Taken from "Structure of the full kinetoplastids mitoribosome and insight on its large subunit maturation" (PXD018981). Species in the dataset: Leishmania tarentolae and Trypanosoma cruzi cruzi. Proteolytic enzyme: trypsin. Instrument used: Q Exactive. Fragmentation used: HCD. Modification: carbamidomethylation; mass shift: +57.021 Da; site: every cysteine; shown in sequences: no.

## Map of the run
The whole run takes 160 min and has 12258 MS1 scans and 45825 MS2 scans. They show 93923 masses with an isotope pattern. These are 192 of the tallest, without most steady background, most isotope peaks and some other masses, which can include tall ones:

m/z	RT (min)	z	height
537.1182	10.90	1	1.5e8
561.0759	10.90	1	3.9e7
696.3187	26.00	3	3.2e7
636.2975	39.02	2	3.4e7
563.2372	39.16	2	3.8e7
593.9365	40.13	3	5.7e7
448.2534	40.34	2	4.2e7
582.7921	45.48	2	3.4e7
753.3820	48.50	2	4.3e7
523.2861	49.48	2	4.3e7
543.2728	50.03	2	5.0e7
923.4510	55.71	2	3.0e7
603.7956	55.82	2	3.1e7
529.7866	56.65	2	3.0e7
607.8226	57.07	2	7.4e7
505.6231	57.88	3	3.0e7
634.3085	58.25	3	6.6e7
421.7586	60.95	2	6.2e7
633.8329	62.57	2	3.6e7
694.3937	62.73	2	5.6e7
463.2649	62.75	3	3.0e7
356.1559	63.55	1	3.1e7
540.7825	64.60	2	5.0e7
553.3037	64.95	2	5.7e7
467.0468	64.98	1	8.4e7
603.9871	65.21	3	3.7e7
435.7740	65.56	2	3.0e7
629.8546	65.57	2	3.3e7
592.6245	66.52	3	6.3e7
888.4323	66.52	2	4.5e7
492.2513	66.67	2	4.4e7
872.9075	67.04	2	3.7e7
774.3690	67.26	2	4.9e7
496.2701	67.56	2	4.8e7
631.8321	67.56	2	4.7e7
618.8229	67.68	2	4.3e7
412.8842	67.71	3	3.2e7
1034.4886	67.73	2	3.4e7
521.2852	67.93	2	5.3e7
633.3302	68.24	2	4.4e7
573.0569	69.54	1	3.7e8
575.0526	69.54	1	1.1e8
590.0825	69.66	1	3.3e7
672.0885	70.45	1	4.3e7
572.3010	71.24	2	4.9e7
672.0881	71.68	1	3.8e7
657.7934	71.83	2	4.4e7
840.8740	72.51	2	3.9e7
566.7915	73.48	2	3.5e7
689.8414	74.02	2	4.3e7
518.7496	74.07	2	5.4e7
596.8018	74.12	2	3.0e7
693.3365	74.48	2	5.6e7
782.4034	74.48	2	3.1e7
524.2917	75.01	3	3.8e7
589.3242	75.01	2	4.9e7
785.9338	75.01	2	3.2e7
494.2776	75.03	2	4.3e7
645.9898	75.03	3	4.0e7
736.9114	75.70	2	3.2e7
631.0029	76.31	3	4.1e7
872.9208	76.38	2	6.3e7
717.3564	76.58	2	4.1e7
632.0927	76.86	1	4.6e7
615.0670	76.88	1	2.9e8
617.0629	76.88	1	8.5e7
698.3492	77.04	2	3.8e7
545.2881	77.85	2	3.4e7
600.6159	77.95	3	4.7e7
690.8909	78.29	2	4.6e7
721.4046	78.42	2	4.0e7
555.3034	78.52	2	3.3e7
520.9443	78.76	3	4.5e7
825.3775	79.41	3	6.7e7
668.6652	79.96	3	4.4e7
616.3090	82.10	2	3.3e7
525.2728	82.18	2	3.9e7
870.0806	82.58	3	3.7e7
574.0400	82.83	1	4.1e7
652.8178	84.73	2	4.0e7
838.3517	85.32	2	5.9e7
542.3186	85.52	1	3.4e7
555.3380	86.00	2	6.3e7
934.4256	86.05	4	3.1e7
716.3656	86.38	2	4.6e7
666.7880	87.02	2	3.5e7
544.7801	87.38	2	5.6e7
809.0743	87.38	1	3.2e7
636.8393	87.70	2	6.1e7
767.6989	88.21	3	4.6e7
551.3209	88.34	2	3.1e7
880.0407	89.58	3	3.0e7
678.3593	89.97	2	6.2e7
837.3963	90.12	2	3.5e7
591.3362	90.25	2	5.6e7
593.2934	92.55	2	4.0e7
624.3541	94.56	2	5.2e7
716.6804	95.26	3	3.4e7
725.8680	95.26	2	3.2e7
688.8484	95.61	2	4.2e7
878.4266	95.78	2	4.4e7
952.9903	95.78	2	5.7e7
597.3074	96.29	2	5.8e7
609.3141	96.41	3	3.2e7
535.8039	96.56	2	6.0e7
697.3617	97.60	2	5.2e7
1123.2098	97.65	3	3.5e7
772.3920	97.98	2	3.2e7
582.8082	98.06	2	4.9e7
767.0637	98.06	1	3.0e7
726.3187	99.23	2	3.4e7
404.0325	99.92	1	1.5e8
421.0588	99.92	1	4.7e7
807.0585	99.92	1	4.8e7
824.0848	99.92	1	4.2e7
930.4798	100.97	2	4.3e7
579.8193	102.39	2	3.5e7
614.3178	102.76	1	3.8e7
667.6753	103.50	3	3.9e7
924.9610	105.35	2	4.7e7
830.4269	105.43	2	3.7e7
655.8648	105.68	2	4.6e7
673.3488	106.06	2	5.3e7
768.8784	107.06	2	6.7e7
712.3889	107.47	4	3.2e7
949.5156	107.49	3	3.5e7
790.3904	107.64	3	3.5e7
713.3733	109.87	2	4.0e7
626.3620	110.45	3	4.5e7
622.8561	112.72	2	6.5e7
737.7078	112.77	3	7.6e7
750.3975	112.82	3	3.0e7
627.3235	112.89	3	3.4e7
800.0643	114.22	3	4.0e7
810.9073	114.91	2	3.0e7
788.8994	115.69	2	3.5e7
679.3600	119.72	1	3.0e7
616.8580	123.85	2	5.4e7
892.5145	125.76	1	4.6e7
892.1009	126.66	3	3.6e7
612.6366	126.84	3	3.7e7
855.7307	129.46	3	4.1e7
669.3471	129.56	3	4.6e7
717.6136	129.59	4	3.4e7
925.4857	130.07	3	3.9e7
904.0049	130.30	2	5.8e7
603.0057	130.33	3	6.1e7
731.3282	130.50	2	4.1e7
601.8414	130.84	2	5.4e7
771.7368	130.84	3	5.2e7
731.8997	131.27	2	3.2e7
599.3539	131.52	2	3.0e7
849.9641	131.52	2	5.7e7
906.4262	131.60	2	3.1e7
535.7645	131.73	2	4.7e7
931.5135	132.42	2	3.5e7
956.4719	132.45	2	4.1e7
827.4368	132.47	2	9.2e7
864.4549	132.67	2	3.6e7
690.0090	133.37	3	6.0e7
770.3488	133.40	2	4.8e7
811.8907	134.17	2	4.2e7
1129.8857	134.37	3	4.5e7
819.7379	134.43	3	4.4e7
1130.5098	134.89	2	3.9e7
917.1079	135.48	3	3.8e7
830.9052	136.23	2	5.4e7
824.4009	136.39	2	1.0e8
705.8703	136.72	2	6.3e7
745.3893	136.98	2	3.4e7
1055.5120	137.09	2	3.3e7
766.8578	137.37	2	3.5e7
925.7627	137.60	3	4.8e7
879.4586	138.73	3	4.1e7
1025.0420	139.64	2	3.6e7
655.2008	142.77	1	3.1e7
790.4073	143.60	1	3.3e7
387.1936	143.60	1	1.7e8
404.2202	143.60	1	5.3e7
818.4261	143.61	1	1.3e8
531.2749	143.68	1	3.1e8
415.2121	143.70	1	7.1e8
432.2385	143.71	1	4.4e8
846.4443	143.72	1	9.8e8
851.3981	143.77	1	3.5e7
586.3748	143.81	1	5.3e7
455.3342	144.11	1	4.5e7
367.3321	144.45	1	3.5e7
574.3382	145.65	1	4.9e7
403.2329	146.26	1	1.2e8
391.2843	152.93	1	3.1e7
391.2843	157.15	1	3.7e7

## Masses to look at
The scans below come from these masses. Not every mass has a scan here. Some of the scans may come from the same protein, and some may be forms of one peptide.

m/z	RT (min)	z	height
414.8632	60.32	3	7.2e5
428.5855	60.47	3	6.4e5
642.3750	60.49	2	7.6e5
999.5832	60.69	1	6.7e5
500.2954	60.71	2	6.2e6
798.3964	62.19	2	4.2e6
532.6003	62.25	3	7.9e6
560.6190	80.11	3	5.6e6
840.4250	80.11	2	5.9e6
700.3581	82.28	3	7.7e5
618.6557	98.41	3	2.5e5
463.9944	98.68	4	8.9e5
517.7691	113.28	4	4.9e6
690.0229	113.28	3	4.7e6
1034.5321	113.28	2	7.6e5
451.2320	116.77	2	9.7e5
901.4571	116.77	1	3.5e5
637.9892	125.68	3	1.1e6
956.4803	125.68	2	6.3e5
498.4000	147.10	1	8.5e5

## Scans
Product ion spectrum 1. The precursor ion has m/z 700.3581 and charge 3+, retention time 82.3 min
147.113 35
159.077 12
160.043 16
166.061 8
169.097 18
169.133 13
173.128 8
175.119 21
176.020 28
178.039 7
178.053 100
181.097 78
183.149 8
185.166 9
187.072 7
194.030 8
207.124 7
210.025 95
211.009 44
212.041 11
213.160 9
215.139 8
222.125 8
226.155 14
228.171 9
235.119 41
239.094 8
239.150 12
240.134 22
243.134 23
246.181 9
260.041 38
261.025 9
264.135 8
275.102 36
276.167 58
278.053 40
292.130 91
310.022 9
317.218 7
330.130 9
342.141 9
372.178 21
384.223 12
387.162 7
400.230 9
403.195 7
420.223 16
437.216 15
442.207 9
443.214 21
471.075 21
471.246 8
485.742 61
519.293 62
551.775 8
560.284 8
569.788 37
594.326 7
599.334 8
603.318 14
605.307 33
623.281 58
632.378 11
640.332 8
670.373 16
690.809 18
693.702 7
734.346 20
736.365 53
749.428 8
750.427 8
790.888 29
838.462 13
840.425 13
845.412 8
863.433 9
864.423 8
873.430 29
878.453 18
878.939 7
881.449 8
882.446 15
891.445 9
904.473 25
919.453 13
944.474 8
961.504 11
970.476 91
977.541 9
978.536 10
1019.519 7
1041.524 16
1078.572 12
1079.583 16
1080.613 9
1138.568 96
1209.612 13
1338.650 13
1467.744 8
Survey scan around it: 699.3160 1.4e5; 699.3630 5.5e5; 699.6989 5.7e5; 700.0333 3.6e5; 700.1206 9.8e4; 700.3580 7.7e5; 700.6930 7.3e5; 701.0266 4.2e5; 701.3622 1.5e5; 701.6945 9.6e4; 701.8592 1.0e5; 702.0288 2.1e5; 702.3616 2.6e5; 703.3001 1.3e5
Fragment annotation: 175.119 is y1; 276.167 is y2; 623.281 is y5; 736.365 is y6; 873.430 is y7; 437.216 is y7²⁺; 970.476 is y8; 485.742 is y8²⁺; 1041.524 is y9; 1138.568 is y10; 569.788 is y10²⁺; 1209.612 is y11; 605.307 is y11²⁺; 1338.650 is y12; 734.346 is y13²⁺; 790.888 is y14²⁺; 840.425 is y15²⁺; 904.473 is y16²⁺; 603.318 is y16³⁺; 292.130 is b2; 420.223 is b3; 519.293 is b4; 632.378 is b5; 961.504 is b8; 275.102 is b2-NH3; 403.195 is b3-NH3; 944.474 is b8-NH3; 264.135 is a2; 169.097 is internal-AP; 185.166 is internal-VL-CO; 207.124 is internal-PH-CO; 213.160 is internal-VL; 215.139 is internal-LE-CO; 228.171 is internal-KV; 235.119 is internal-PH; 240.134 is internal-APA; 243.134 is internal-LE; 330.130 is internal-EEA; 372.178 is internal-LEE; 443.214 is internal-LEEA; 471.246 is internal-VLEE
Peptide: YQKVLEEAPAPHLSMETR - 99%
From: Methylcrotonoyl-coa carboxylase biotinylated subunitprotein-like protein (LtaPh_3136200, A0A640KPA4)
Probably co-isolated: ASNNPKAPTHTVEGVFEAVK [z=3] - 147.113 is y1; 159.077 is b2; 246.181 is y2; 317.218 is y3; 387.162 is b4; 881.449 is b9; 1078.572 is y10

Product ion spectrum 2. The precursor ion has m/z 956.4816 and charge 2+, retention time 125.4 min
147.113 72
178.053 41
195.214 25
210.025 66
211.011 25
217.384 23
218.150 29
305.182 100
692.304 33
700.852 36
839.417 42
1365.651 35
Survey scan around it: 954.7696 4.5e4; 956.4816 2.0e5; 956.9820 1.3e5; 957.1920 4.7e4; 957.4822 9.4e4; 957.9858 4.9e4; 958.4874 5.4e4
Fragment annotation: 147.113 is y1; 218.150 is y2; 305.182 is y3; 1365.651 is b11
Peptide: IVERPEDFTFMLESAK - 90%
From: Methylcrotonoyl-coa carboxylase biotinylated subunitprotein-like protein (LtaPh_3136200, A0A640KPA4)

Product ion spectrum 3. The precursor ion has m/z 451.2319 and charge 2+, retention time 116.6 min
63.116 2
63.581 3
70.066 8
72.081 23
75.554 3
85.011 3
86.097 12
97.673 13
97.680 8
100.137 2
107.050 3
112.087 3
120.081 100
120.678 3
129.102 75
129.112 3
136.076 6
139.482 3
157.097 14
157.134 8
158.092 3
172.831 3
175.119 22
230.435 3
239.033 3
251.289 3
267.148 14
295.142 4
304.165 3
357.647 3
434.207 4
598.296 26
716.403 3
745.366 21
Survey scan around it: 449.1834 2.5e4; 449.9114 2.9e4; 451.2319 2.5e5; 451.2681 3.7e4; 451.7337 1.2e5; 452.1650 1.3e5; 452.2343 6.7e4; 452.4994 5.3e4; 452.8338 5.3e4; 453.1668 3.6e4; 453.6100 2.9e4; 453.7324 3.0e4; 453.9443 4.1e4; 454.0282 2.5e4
Fragment annotation: 175.119 is y1; 745.366 is y5; 157.097 is b2; 304.165 is b3; 598.296 is b5; 158.092 is y1-NH3; 434.207 is y3-NH3; 129.102 is a2; 267.148 is internal-FF-CO; 295.142 is internal-FF; 72.081 is immonium V; 112.087 is immonium R-NH3; 120.081 is immonium F; 129.112 is immonium R
Peptide: GVFFFER - 95%
From: Methylcrotonoyl-coa carboxylase biotinylated subunitprotein-like protein (LtaPh_3136200, A0A640KPA4)

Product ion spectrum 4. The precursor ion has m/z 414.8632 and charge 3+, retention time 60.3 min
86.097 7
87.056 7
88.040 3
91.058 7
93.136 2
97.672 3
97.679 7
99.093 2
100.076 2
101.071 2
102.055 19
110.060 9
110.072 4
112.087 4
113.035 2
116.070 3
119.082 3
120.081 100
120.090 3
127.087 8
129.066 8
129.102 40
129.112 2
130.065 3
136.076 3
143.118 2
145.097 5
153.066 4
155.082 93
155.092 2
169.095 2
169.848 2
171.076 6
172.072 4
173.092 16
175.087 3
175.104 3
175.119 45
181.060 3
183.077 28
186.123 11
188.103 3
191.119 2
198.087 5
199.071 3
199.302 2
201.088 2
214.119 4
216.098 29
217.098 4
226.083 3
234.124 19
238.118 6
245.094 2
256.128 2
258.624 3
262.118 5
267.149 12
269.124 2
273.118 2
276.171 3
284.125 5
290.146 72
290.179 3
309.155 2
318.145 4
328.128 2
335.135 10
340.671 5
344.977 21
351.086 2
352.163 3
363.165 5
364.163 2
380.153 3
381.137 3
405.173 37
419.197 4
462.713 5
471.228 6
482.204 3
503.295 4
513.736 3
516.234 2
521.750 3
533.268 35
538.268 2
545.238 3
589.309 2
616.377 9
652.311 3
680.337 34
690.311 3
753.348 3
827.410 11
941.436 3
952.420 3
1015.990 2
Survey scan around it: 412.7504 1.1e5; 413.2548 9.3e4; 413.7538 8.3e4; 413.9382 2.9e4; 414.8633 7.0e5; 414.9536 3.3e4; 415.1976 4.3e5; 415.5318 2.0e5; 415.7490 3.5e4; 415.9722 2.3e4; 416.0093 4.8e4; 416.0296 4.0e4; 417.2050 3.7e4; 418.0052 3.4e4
Fragment annotation: 175.119 is y1; 290.146 is y2; 405.173 is y3; 533.268 is y4; 680.337 is y5; 340.671 is y5²⁺; 827.410 is y6; 471.228 is y7²⁺; 521.750 is y8²⁺; 201.088 is b2; 273.118 is y2-NH3; 258.624 is y4-NH3²⁺; 462.713 is y7-NH3²⁺; 183.077 is b2-H2O; 284.125 is b3-H2O; 545.238 is b5-H2O; 102.055 is a1; 173.092 is a2; 188.103 is internal-TN-CO; 198.087 is internal-TN-H2O; 216.098 is internal-TN; 234.124 is internal-NF-CO; 262.118 is internal-NF; 276.171 is internal-FK; 363.165 is internal-TNF; 538.268 is internal-FFKD; 87.056 is immonium N; 88.040 is immonium D; 112.087 is immonium R-NH3; 120.081 is immonium F; 129.112 is immonium R
Peptide: EATNFFKDDR - 99%
From: Methylcrotonoyl-coa carboxylase biotinylated subunitprotein-like protein (LtaPh_3136200, A0A640KPA4)

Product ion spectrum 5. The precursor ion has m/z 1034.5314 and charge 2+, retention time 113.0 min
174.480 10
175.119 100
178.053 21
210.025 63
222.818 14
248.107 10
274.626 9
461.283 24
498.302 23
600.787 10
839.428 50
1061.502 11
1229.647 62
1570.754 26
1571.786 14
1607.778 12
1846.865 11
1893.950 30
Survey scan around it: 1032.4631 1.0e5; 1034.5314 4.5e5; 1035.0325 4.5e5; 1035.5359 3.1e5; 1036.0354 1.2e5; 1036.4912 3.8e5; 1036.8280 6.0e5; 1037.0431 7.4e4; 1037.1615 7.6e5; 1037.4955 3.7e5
Fragment annotation: 175.119 is y1; 461.283 is y4; 1229.647 is y10; 1570.754 is y13; 498.302 is b4; 839.428 is b7; 1607.778 is b13; 1893.950 is b16
Peptide: IVERPEDFTFMLESAKR - 90%
From: Methylcrotonoyl-coa carboxylase biotinylated subunitprotein-like protein (LtaPh_3136200, A0A640KPA4)

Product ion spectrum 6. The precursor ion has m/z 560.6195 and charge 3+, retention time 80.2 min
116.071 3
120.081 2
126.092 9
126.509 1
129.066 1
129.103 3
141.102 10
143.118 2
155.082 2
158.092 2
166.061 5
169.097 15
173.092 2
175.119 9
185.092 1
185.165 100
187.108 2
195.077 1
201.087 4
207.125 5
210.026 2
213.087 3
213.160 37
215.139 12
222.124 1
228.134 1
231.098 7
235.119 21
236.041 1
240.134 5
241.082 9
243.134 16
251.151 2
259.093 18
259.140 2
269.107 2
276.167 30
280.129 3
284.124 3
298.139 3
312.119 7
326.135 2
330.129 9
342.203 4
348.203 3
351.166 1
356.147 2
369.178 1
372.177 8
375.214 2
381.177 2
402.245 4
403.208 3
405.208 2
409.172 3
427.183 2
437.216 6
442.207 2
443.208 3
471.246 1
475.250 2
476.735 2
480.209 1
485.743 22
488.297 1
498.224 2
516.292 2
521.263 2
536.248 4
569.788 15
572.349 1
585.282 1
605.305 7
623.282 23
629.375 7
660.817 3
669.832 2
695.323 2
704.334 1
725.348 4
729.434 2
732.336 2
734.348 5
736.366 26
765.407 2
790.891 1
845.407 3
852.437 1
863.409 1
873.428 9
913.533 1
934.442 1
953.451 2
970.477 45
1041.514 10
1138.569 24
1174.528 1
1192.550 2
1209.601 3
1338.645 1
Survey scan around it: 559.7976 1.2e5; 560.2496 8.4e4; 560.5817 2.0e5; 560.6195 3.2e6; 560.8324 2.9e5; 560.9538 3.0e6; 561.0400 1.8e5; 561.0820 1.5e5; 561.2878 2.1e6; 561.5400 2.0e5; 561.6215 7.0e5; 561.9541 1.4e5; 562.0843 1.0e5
Compared with scan 1, this peptide measures about 419.22 Da lighter. Recurring here: scan 1's y9, y10, y10²⁺, y11, y11²⁺, y12, y13²⁺ and y14²⁺. Shifted by that mass: that scan's b5 to 213.160 (b2 here).
Fragment annotation: 175.119 is y1; 276.167 is y2; 405.208 is y3; 536.248 is y4; 623.282 is y5; 736.366 is y6; 873.428 is y7; 437.216 is y7²⁺; 970.477 is y8; 485.743 is y8²⁺; 1041.514 is y9; 521.263 is y9²⁺; 1138.569 is y10; 569.788 is y10²⁺; 1209.601 is y11; 605.305 is y11²⁺; 1338.645 is y12; 669.832 is y12²⁺; 734.348 is y13²⁺; 790.891 is y14²⁺; 213.160 is b2; 342.203 is b3; 471.246 is b4; 158.092 is y1-NH3; 259.140 is y2-NH3; 953.451 is y8-NH3; 476.735 is y8-H2O²⁺; 660.817 is y12-H2O²⁺; 725.348 is y13-H2O²⁺; 185.165 is a2; 141.102 is internal-AP-CO; 169.097 is internal-AP; 173.092 is internal-EA-CO; 201.087 is internal-EA; 207.125 is internal-PH-CO; 213.087 is internal-ET-H2O; 215.139 is internal-LE-CO; 231.098 is internal-ET; 235.119 is internal-PH; 240.134 is internal-APA; 241.082 is internal-EE-H2O; 243.134 is internal-LE; 251.151 is internal-HL; 259.093 is internal-EE; 280.129 is internal-EAP-H2O; 298.139 is internal-EAP; 312.119 is internal-EEA-H2O; 330.129 is internal-EEA; 348.203 is internal-PHL; 369.178 is internal-EAPA; 372.177 is internal-LEE; 403.208 is internal-PAPH; 427.183 is internal-EEAP; 516.292 is internal-PAPHL; 695.323 is internal-PHLSME
Peptide: VLEEAPAPHLSMETR - 99%
From: Methylcrotonoyl-coa carboxylase biotinylated subunitprotein-like protein (LtaPh_3136200, A0A640KPA4)

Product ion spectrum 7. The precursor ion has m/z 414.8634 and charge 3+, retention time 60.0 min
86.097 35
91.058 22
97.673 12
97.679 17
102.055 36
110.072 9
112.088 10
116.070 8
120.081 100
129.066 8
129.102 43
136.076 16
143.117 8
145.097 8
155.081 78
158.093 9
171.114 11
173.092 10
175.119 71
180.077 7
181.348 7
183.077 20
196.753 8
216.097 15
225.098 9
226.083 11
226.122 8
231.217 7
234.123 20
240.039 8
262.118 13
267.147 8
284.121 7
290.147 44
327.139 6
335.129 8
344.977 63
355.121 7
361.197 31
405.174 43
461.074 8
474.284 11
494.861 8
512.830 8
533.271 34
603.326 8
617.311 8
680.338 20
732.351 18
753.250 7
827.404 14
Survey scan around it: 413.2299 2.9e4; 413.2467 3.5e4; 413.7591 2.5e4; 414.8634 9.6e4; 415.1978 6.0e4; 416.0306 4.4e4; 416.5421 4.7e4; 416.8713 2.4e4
Same precursor as scan 4 and at about the same time. The peaks in common include that scan's y1, y2, y3, y4, y5 and y6.
Fragment annotation: 175.119 is y1; 290.147 is y2; 405.174 is y3; 533.271 is y4; 680.338 is y5; 827.404 is y6; 158.093 is y1-NH3; 183.077 is b2-H2O; 284.121 is b3-H2O; 102.055 is a1; 173.092 is a2; 216.097 is internal-TN; 234.123 is internal-NF-CO; 262.118 is internal-NF; 112.088 is immonium R-NH3; 120.081 is immonium F
Peptide: EATNFFKDDR - 99%
From: Methylcrotonoyl-coa carboxylase biotinylated subunitprotein-like protein (LtaPh_3136200, A0A640KPA4)

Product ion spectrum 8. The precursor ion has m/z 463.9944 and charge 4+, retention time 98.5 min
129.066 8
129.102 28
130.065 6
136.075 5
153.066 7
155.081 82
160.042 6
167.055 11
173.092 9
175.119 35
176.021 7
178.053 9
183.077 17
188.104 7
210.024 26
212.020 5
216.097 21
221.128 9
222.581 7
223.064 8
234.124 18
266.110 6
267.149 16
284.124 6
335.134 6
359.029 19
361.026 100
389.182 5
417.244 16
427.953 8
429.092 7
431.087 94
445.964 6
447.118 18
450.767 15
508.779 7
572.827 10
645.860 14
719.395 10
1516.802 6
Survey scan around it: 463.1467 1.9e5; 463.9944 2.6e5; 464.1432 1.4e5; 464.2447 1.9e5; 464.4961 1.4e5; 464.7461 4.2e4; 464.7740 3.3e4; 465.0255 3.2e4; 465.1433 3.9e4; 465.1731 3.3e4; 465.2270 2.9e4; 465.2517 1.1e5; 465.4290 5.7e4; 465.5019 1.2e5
Fragment annotation: 175.119 is y1; 417.244 is y3; 450.767 is y7²⁺; 645.860 is y10²⁺; 719.395 is y11²⁺; 183.077 is b2-H2O; 284.124 is b3-H2O; 173.092 is a2
Peptide: EATNFFKDDRVILER - 90%
From: Methylcrotonoyl-coa carboxylase biotinylated subunitprotein-like protein (LtaPh_3136200, A0A640KPA4)

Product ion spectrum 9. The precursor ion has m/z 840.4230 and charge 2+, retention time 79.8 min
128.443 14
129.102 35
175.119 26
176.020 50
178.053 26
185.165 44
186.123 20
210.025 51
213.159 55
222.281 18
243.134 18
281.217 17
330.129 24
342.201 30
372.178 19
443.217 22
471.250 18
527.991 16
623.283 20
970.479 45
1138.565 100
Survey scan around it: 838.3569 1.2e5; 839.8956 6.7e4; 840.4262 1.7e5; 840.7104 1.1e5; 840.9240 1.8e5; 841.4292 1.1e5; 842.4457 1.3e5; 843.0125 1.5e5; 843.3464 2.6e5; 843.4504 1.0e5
The same neutral mass as scan 6, in a different charge state and at about the same time. Recurring here: scan 6's b2, b3, b4, y1, y5, y8 and y10.
Fragment annotation: 175.119 is y1; 623.283 is y5; 970.479 is y8; 1138.565 is y10; 213.159 is b2; 342.201 is b3; 471.250 is b4; 185.165 is a2; 243.134 is internal-LE; 330.129 is internal-EEA; 372.178 is internal-LEE
Peptide: VLEEAPAPHLSMETR - 99%
From: Methylcrotonoyl-coa carboxylase biotinylated subunitprotein-like protein (LtaPh_3136200, A0A640KPA4)

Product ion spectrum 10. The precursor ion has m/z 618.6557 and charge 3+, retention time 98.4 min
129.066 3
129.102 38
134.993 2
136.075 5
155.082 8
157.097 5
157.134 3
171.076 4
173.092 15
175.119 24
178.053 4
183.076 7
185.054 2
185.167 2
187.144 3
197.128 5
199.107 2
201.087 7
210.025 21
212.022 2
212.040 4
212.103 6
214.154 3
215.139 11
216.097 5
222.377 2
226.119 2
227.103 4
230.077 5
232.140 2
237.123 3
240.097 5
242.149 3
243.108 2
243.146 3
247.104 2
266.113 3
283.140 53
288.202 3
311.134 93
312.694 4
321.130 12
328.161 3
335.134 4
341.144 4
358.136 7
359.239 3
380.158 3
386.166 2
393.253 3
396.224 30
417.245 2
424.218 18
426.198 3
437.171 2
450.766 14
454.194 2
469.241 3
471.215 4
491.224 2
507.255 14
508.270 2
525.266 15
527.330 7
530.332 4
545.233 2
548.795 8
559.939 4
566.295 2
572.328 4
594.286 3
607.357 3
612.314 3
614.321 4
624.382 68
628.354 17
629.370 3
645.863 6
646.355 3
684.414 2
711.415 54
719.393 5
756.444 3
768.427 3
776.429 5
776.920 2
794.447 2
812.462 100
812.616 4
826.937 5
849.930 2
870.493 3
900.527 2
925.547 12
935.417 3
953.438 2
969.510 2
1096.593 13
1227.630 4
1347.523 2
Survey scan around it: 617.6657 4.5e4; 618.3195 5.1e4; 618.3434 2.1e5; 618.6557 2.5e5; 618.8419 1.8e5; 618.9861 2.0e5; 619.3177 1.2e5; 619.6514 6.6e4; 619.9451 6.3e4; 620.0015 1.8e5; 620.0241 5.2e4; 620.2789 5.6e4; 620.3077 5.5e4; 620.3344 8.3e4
Fragment annotation: 175.119 is y1; 417.245 is y3; 530.332 is y4; 393.253 is y6²⁺; 900.527 is y7; 450.766 is y7²⁺; 572.328 is y9²⁺; 645.863 is y10²⁺; 719.393 is y11²⁺; 826.937 is y13²⁺; 201.087 is b2; 953.438 is b8; 183.076 is b2-H2O; 545.233 is b5-H2O; 935.417 is b8-H2O; 173.092 is a2; 612.314 is precursor-H2O³⁺
Peptide: EATNFFKDDRVILER picked at isotope +1 - 90%
From: Methylcrotonoyl-coa carboxylase biotinylated subunitprotein-like protein (LtaPh_3136200, A0A640KPA4)

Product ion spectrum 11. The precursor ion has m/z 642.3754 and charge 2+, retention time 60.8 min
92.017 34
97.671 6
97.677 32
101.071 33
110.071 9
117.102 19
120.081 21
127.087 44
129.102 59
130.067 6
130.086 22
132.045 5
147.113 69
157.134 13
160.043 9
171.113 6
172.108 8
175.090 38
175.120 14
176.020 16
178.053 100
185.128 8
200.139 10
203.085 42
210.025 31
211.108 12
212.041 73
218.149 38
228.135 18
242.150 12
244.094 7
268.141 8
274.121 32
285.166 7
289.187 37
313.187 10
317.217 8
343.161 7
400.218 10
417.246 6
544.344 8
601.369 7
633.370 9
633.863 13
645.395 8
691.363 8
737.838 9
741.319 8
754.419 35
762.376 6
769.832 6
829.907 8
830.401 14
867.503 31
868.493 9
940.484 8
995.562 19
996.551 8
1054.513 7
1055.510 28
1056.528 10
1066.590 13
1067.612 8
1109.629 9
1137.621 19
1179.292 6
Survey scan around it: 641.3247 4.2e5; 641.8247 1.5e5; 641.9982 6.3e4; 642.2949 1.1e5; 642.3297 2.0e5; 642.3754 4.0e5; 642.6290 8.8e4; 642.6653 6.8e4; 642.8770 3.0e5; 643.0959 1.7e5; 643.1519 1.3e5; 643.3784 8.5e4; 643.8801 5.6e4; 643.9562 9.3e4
Fragment annotation: 147.113 is y1; 218.149 is y2; 289.187 is y3; 417.246 is y4; 601.369 is y6; 285.166 is b2; 754.419 is b7; 867.503 is b8; 995.562 is b9; 1066.590 is b10; 129.102 is y1-H2O; 130.086 is y1-NH3; 200.139 is y2-H2O; 400.218 is y4-NH3; 868.493 is y9-H2O; 268.141 is b2-NH3; 101.071 is a1; 633.370 is precursor-H2O²⁺; 633.863 is precursor-NH3²⁺; 313.187 is internal-ALQ
Peptide: QRIGEVALQAAK - 99%
From: Methylcrotonoyl-coa carboxylase biotinylated subunitprotein-like protein (LtaPh_3136200, A0A640KPA4)

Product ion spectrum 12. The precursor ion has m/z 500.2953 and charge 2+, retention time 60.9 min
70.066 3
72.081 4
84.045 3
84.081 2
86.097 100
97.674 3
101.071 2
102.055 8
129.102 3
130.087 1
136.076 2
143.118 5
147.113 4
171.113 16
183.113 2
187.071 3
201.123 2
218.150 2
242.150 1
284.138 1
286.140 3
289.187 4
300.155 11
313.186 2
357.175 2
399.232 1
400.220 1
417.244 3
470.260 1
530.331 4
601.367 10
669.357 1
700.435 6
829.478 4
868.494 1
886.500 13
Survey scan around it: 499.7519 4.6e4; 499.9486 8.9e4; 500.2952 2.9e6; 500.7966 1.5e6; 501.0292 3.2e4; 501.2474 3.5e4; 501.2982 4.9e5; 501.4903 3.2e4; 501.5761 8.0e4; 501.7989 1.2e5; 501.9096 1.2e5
Against scan 11, the neutral mass is about 284.16 Da lighter. The peaks in common include that scan's y1, y2, y3, y4 and y6. Moved by the same mass: that scan's b7 to 470.260 (b5 here).
Fragment annotation: 147.113 is y1; 218.150 is y2; 289.187 is y3; 417.244 is y4; 530.331 is y5; 601.367 is y6; 700.435 is y7; 829.478 is y8; 886.500 is y9; 171.113 is b2; 300.155 is b3; 470.260 is b5; 129.102 is y1-H2O; 130.087 is y1-NH3; 201.123 is y2-NH3; 399.232 is y4-H2O; 400.220 is y4-NH3; 868.494 is y9-H2O; 143.118 is a2; 187.071 is internal-GE; 242.150 is internal-LQ; 286.140 is internal-GEV; 313.186 is internal-ALQ; 357.175 is internal-GEVA; 72.081 is immonium V; 84.045 is immonium E-H2O; 84.081 is immonium K-NH3; 86.097 is immonium L/I; 101.071 is immonium Q; 102.055 is immonium E
Peptide: IGEVALQAAK - 99%
From: Methylcrotonoyl-coa carboxylase biotinylated subunitprotein-like protein (LtaPh_3136200, A0A640KPA4)

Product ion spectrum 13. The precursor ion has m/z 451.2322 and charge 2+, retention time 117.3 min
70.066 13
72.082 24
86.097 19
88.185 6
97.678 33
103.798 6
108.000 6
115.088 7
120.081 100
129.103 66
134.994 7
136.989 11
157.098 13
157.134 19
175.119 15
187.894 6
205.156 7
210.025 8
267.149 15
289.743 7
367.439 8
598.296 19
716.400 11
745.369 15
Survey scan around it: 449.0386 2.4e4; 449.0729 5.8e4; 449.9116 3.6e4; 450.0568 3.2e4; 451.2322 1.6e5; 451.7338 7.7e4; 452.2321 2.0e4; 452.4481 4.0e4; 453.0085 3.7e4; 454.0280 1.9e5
Same precursor as scan 3. Recurring here: that scan's b2, b5, y1 and y5.
Fragment annotation: 175.119 is y1; 745.369 is y5; 157.098 is b2; 598.296 is b5; 129.103 is a2; 72.082 is immonium V; 120.081 is immonium F
Peptide: GVFFFER - 95%
From: Methylcrotonoyl-coa carboxylase biotinylated subunitprotein-like protein (LtaPh_3136200, A0A640KPA4)

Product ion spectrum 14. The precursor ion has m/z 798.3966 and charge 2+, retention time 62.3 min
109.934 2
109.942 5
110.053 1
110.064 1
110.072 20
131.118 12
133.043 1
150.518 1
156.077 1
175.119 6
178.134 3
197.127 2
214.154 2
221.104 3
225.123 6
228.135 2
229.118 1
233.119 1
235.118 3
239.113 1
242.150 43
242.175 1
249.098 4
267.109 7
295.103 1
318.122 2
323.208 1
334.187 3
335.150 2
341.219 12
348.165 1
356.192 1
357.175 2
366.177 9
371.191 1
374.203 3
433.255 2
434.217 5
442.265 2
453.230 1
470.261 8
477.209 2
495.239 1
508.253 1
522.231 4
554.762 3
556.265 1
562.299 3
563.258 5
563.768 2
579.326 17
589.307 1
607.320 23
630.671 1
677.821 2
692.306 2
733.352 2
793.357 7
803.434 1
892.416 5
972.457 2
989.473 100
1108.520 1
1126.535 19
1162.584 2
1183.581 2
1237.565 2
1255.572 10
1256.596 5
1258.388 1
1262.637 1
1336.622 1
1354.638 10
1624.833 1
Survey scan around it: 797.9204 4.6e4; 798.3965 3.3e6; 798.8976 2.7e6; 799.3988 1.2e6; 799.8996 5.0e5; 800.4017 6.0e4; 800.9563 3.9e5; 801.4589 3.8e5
Fragment annotation: 175.119 is y1; 335.150 is y2; 434.217 is y3; 563.258 is y4; 692.306 is y5; 793.357 is y6; 892.416 is y7; 989.473 is y8; 495.239 is y8²⁺; 1126.535 is y9; 563.768 is y9²⁺; 1255.572 is y10; 1354.638 is y11; 677.821 is y11²⁺; 242.150 is b2; 341.219 is b3; 470.261 is b4; 607.320 is b5; 803.434 is b7; 1162.584 is b10; 318.122 is y2-NH3; 972.457 is y8-NH3; 1108.520 is y9-H2O; 554.762 is y9-H2O²⁺; 1237.565 is y10-H2O; 1336.622 is y11-H2O; 733.352 is y12-NH3²⁺; 225.123 is b2-NH3; 323.208 is b3-H2O; 453.230 is b4-NH3; 589.307 is b5-H2O; 214.154 is a2; 442.265 is a4; 579.326 is a5; 197.127 is internal-PV; 228.135 is internal-QV; 229.118 is internal-VE; 235.118 is internal-HP; 239.113 is internal-EH-CO; 249.098 is internal-EH-H2O; 267.109 is internal-EH; 334.187 is internal-HPV; 348.165 is internal-VEH-H2O; 357.175 is internal-QVE; 366.177 is internal-VEH; 556.265 is internal-PVTEE; 110.072 is immonium H; 133.043 is immonium C(cam)
Peptide: LQVEHPVTEEVCR - 99%
From: Methylcrotonoyl-coa carboxylase biotinylated subunitprotein-like protein (LtaPh_3136200, A0A640KPA4)

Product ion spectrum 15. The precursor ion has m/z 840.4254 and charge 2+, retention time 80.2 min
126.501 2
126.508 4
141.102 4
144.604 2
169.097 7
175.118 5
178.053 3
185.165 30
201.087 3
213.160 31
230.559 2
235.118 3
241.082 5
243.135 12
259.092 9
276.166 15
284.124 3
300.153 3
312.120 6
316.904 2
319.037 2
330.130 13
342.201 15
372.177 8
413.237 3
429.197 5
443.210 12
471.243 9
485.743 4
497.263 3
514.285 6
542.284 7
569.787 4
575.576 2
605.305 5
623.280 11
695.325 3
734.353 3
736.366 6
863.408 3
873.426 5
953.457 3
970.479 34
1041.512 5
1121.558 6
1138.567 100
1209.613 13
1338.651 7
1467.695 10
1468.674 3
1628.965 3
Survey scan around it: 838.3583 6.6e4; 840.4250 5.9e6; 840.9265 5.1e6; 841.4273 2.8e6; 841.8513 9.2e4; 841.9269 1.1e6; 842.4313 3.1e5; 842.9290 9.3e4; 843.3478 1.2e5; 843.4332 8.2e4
The same neutral mass as scan 6, at another charge and at about the same time. Recurring here: that scan's y8²⁺, y9, y10, y10²⁺, y11, y11²⁺, y12 and y13²⁺.
Fragment annotation: 175.118 is y1; 276.166 is y2; 623.280 is y5; 736.366 is y6; 873.426 is y7; 970.479 is y8; 485.743 is y8²⁺; 1041.512 is y9; 1138.567 is y10; 569.787 is y10²⁺; 1209.613 is y11; 605.305 is y11²⁺; 1338.651 is y12; 1467.695 is y13; 734.353 is y13²⁺; 213.160 is b2; 342.201 is b3; 471.243 is b4; 542.284 is b5; 953.457 is y8-NH3; 1121.558 is y10-NH3; 185.165 is a2; 514.285 is a5; 141.102 is internal-AP-CO; 169.097 is internal-AP; 201.087 is internal-EA; 235.118 is internal-PH; 241.082 is internal-EE-H2O; 243.135 is internal-LE; 259.092 is internal-EE; 312.120 is internal-EEA-H2O; 330.130 is internal-EEA; 372.177 is internal-LEE
Peptide: VLEEAPAPHLSMETR - 99%
From: Methylcrotonoyl-coa carboxylase biotinylated subunitprotein-like protein (LtaPh_3136200, A0A640KPA4)

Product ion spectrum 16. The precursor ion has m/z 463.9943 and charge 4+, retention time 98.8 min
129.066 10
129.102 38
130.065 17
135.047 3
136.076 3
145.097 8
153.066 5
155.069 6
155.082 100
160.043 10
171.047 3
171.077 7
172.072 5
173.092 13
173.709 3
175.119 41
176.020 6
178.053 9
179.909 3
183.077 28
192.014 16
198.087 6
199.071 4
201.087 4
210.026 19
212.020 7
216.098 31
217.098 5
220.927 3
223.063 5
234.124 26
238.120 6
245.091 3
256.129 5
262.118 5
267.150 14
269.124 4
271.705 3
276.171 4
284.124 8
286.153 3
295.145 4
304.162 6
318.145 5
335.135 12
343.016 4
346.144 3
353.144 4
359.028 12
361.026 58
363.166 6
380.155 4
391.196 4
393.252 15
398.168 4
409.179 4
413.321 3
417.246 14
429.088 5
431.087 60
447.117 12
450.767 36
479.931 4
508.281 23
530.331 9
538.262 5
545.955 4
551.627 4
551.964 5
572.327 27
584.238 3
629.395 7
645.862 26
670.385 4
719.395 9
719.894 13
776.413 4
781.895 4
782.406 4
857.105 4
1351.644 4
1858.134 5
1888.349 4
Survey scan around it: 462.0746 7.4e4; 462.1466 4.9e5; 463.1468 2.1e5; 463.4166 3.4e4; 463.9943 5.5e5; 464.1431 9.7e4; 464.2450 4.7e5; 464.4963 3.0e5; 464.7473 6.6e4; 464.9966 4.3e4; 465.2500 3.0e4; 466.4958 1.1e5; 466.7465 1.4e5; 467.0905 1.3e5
The same precursor as scan 8 and at about the same time. The peaks in common include scan 8's y1, y3, y7²⁺, y10²⁺ and y11²⁺.
Fragment annotation: 175.119 is y1; 304.162 is y2; 417.246 is y3; 530.331 is y4; 629.395 is y5; 393.252 is y6²⁺; 450.767 is y7²⁺; 508.281 is y8²⁺; 572.327 is y9²⁺; 645.862 is y10²⁺; 719.395 is y11²⁺; 479.931 is y11³⁺; 776.413 is y12²⁺; 551.627 is y13³⁺; 201.087 is b2; 286.153 is y2-H2O; 183.077 is b2-H2O; 284.124 is b3-H2O; 398.168 is b4-H2O; 173.092 is a2; 363.166 is internal-TNF; 391.196 is internal-FKD; 538.262 is internal-FFKD; 551.964 is y13³⁺ iso1; 719.894 is y11²⁺ iso1
Peptide: EATNFFKDDRVILER - 99%
From: Methylcrotonoyl-coa carboxylase biotinylated subunitprotein-like protein (LtaPh_3136200, A0A640KPA4)

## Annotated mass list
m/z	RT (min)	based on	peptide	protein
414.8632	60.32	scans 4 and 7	EATNFFKDDR	Methylcrotonoyl-coa carboxylase biotinylated subunitprotein-like protein (A0A640KPA4)
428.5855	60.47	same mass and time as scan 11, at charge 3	QRIGEVALQAAK	Methylcrotonoyl-coa carboxylase biotinylated subunitprotein-like protein (A0A640KPA4)
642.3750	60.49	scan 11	QRIGEVALQAAK	Methylcrotonoyl-coa carboxylase biotinylated subunitprotein-like protein (A0A640KPA4)
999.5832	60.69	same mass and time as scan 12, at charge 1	IGEVALQAAK	Methylcrotonoyl-coa carboxylase biotinylated subunitprotein-like protein (A0A640KPA4)
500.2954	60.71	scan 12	IGEVALQAAK	Methylcrotonoyl-coa carboxylase biotinylated subunitprotein-like protein (A0A640KPA4)
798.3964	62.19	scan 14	LQVEHPVTEEVCR	Methylcrotonoyl-coa carboxylase biotinylated subunitprotein-like protein (A0A640KPA4)
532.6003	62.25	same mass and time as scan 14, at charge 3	LQVEHPVTEEVCR	Methylcrotonoyl-coa carboxylase biotinylated subunitprotein-like protein (A0A640KPA4)
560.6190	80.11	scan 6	VLEEAPAPHLSMETR	Methylcrotonoyl-coa carboxylase biotinylated subunitprotein-like protein (A0A640KPA4)
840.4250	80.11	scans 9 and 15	VLEEAPAPHLSMETR	Methylcrotonoyl-coa carboxylase biotinylated subunitprotein-like protein (A0A640KPA4)
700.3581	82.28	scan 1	YQKVLEEAPAPHLSMETR	Methylcrotonoyl-coa carboxylase biotinylated subunitprotein-like protein (A0A640KPA4)
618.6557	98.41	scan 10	EATNFFKDDRVILER picked at isotope +1	Methylcrotonoyl-coa carboxylase biotinylated subunitprotein-like protein (A0A640KPA4)
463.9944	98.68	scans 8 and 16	EATNFFKDDRVILER	Methylcrotonoyl-coa carboxylase biotinylated subunitprotein-like protein (A0A640KPA4)
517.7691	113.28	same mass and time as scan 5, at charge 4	IVERPEDFTFMLESAKR	Methylcrotonoyl-coa carboxylase biotinylated subunitprotein-like protein (A0A640KPA4)
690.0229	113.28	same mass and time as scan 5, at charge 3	IVERPEDFTFMLESAKR	Methylcrotonoyl-coa carboxylase biotinylated subunitprotein-like protein (A0A640KPA4)
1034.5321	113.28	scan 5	IVERPEDFTFMLESAKR	Methylcrotonoyl-coa carboxylase biotinylated subunitprotein-like protein (A0A640KPA4)
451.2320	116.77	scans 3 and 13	GVFFFER	Methylcrotonoyl-coa carboxylase biotinylated subunitprotein-like protein (A0A640KPA4)
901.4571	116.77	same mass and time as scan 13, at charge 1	GVFFFER	Methylcrotonoyl-coa carboxylase biotinylated subunitprotein-like protein (A0A640KPA4)
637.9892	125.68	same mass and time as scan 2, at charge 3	IVERPEDFTFMLESAK	Methylcrotonoyl-coa carboxylase biotinylated subunitprotein-like protein (A0A640KPA4)
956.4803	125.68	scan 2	IVERPEDFTFMLESAK	Methylcrotonoyl-coa carboxylase biotinylated subunitprotein-like protein (A0A640KPA4)
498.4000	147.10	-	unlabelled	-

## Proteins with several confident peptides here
- Scans 1, 2, 3, 4, 5, 6, 7, 8, 9, 10, 11, 12, 13, 14, 15 and 16: 10 peptides of Methylcrotonoyl-coa carboxylase biotinylated subunitprotein-like protein (LtaPh_3136200, A0A640KPA4). These scans cover residues 226-257, 277-283, 291-320 and 350-362 of its 732 residues.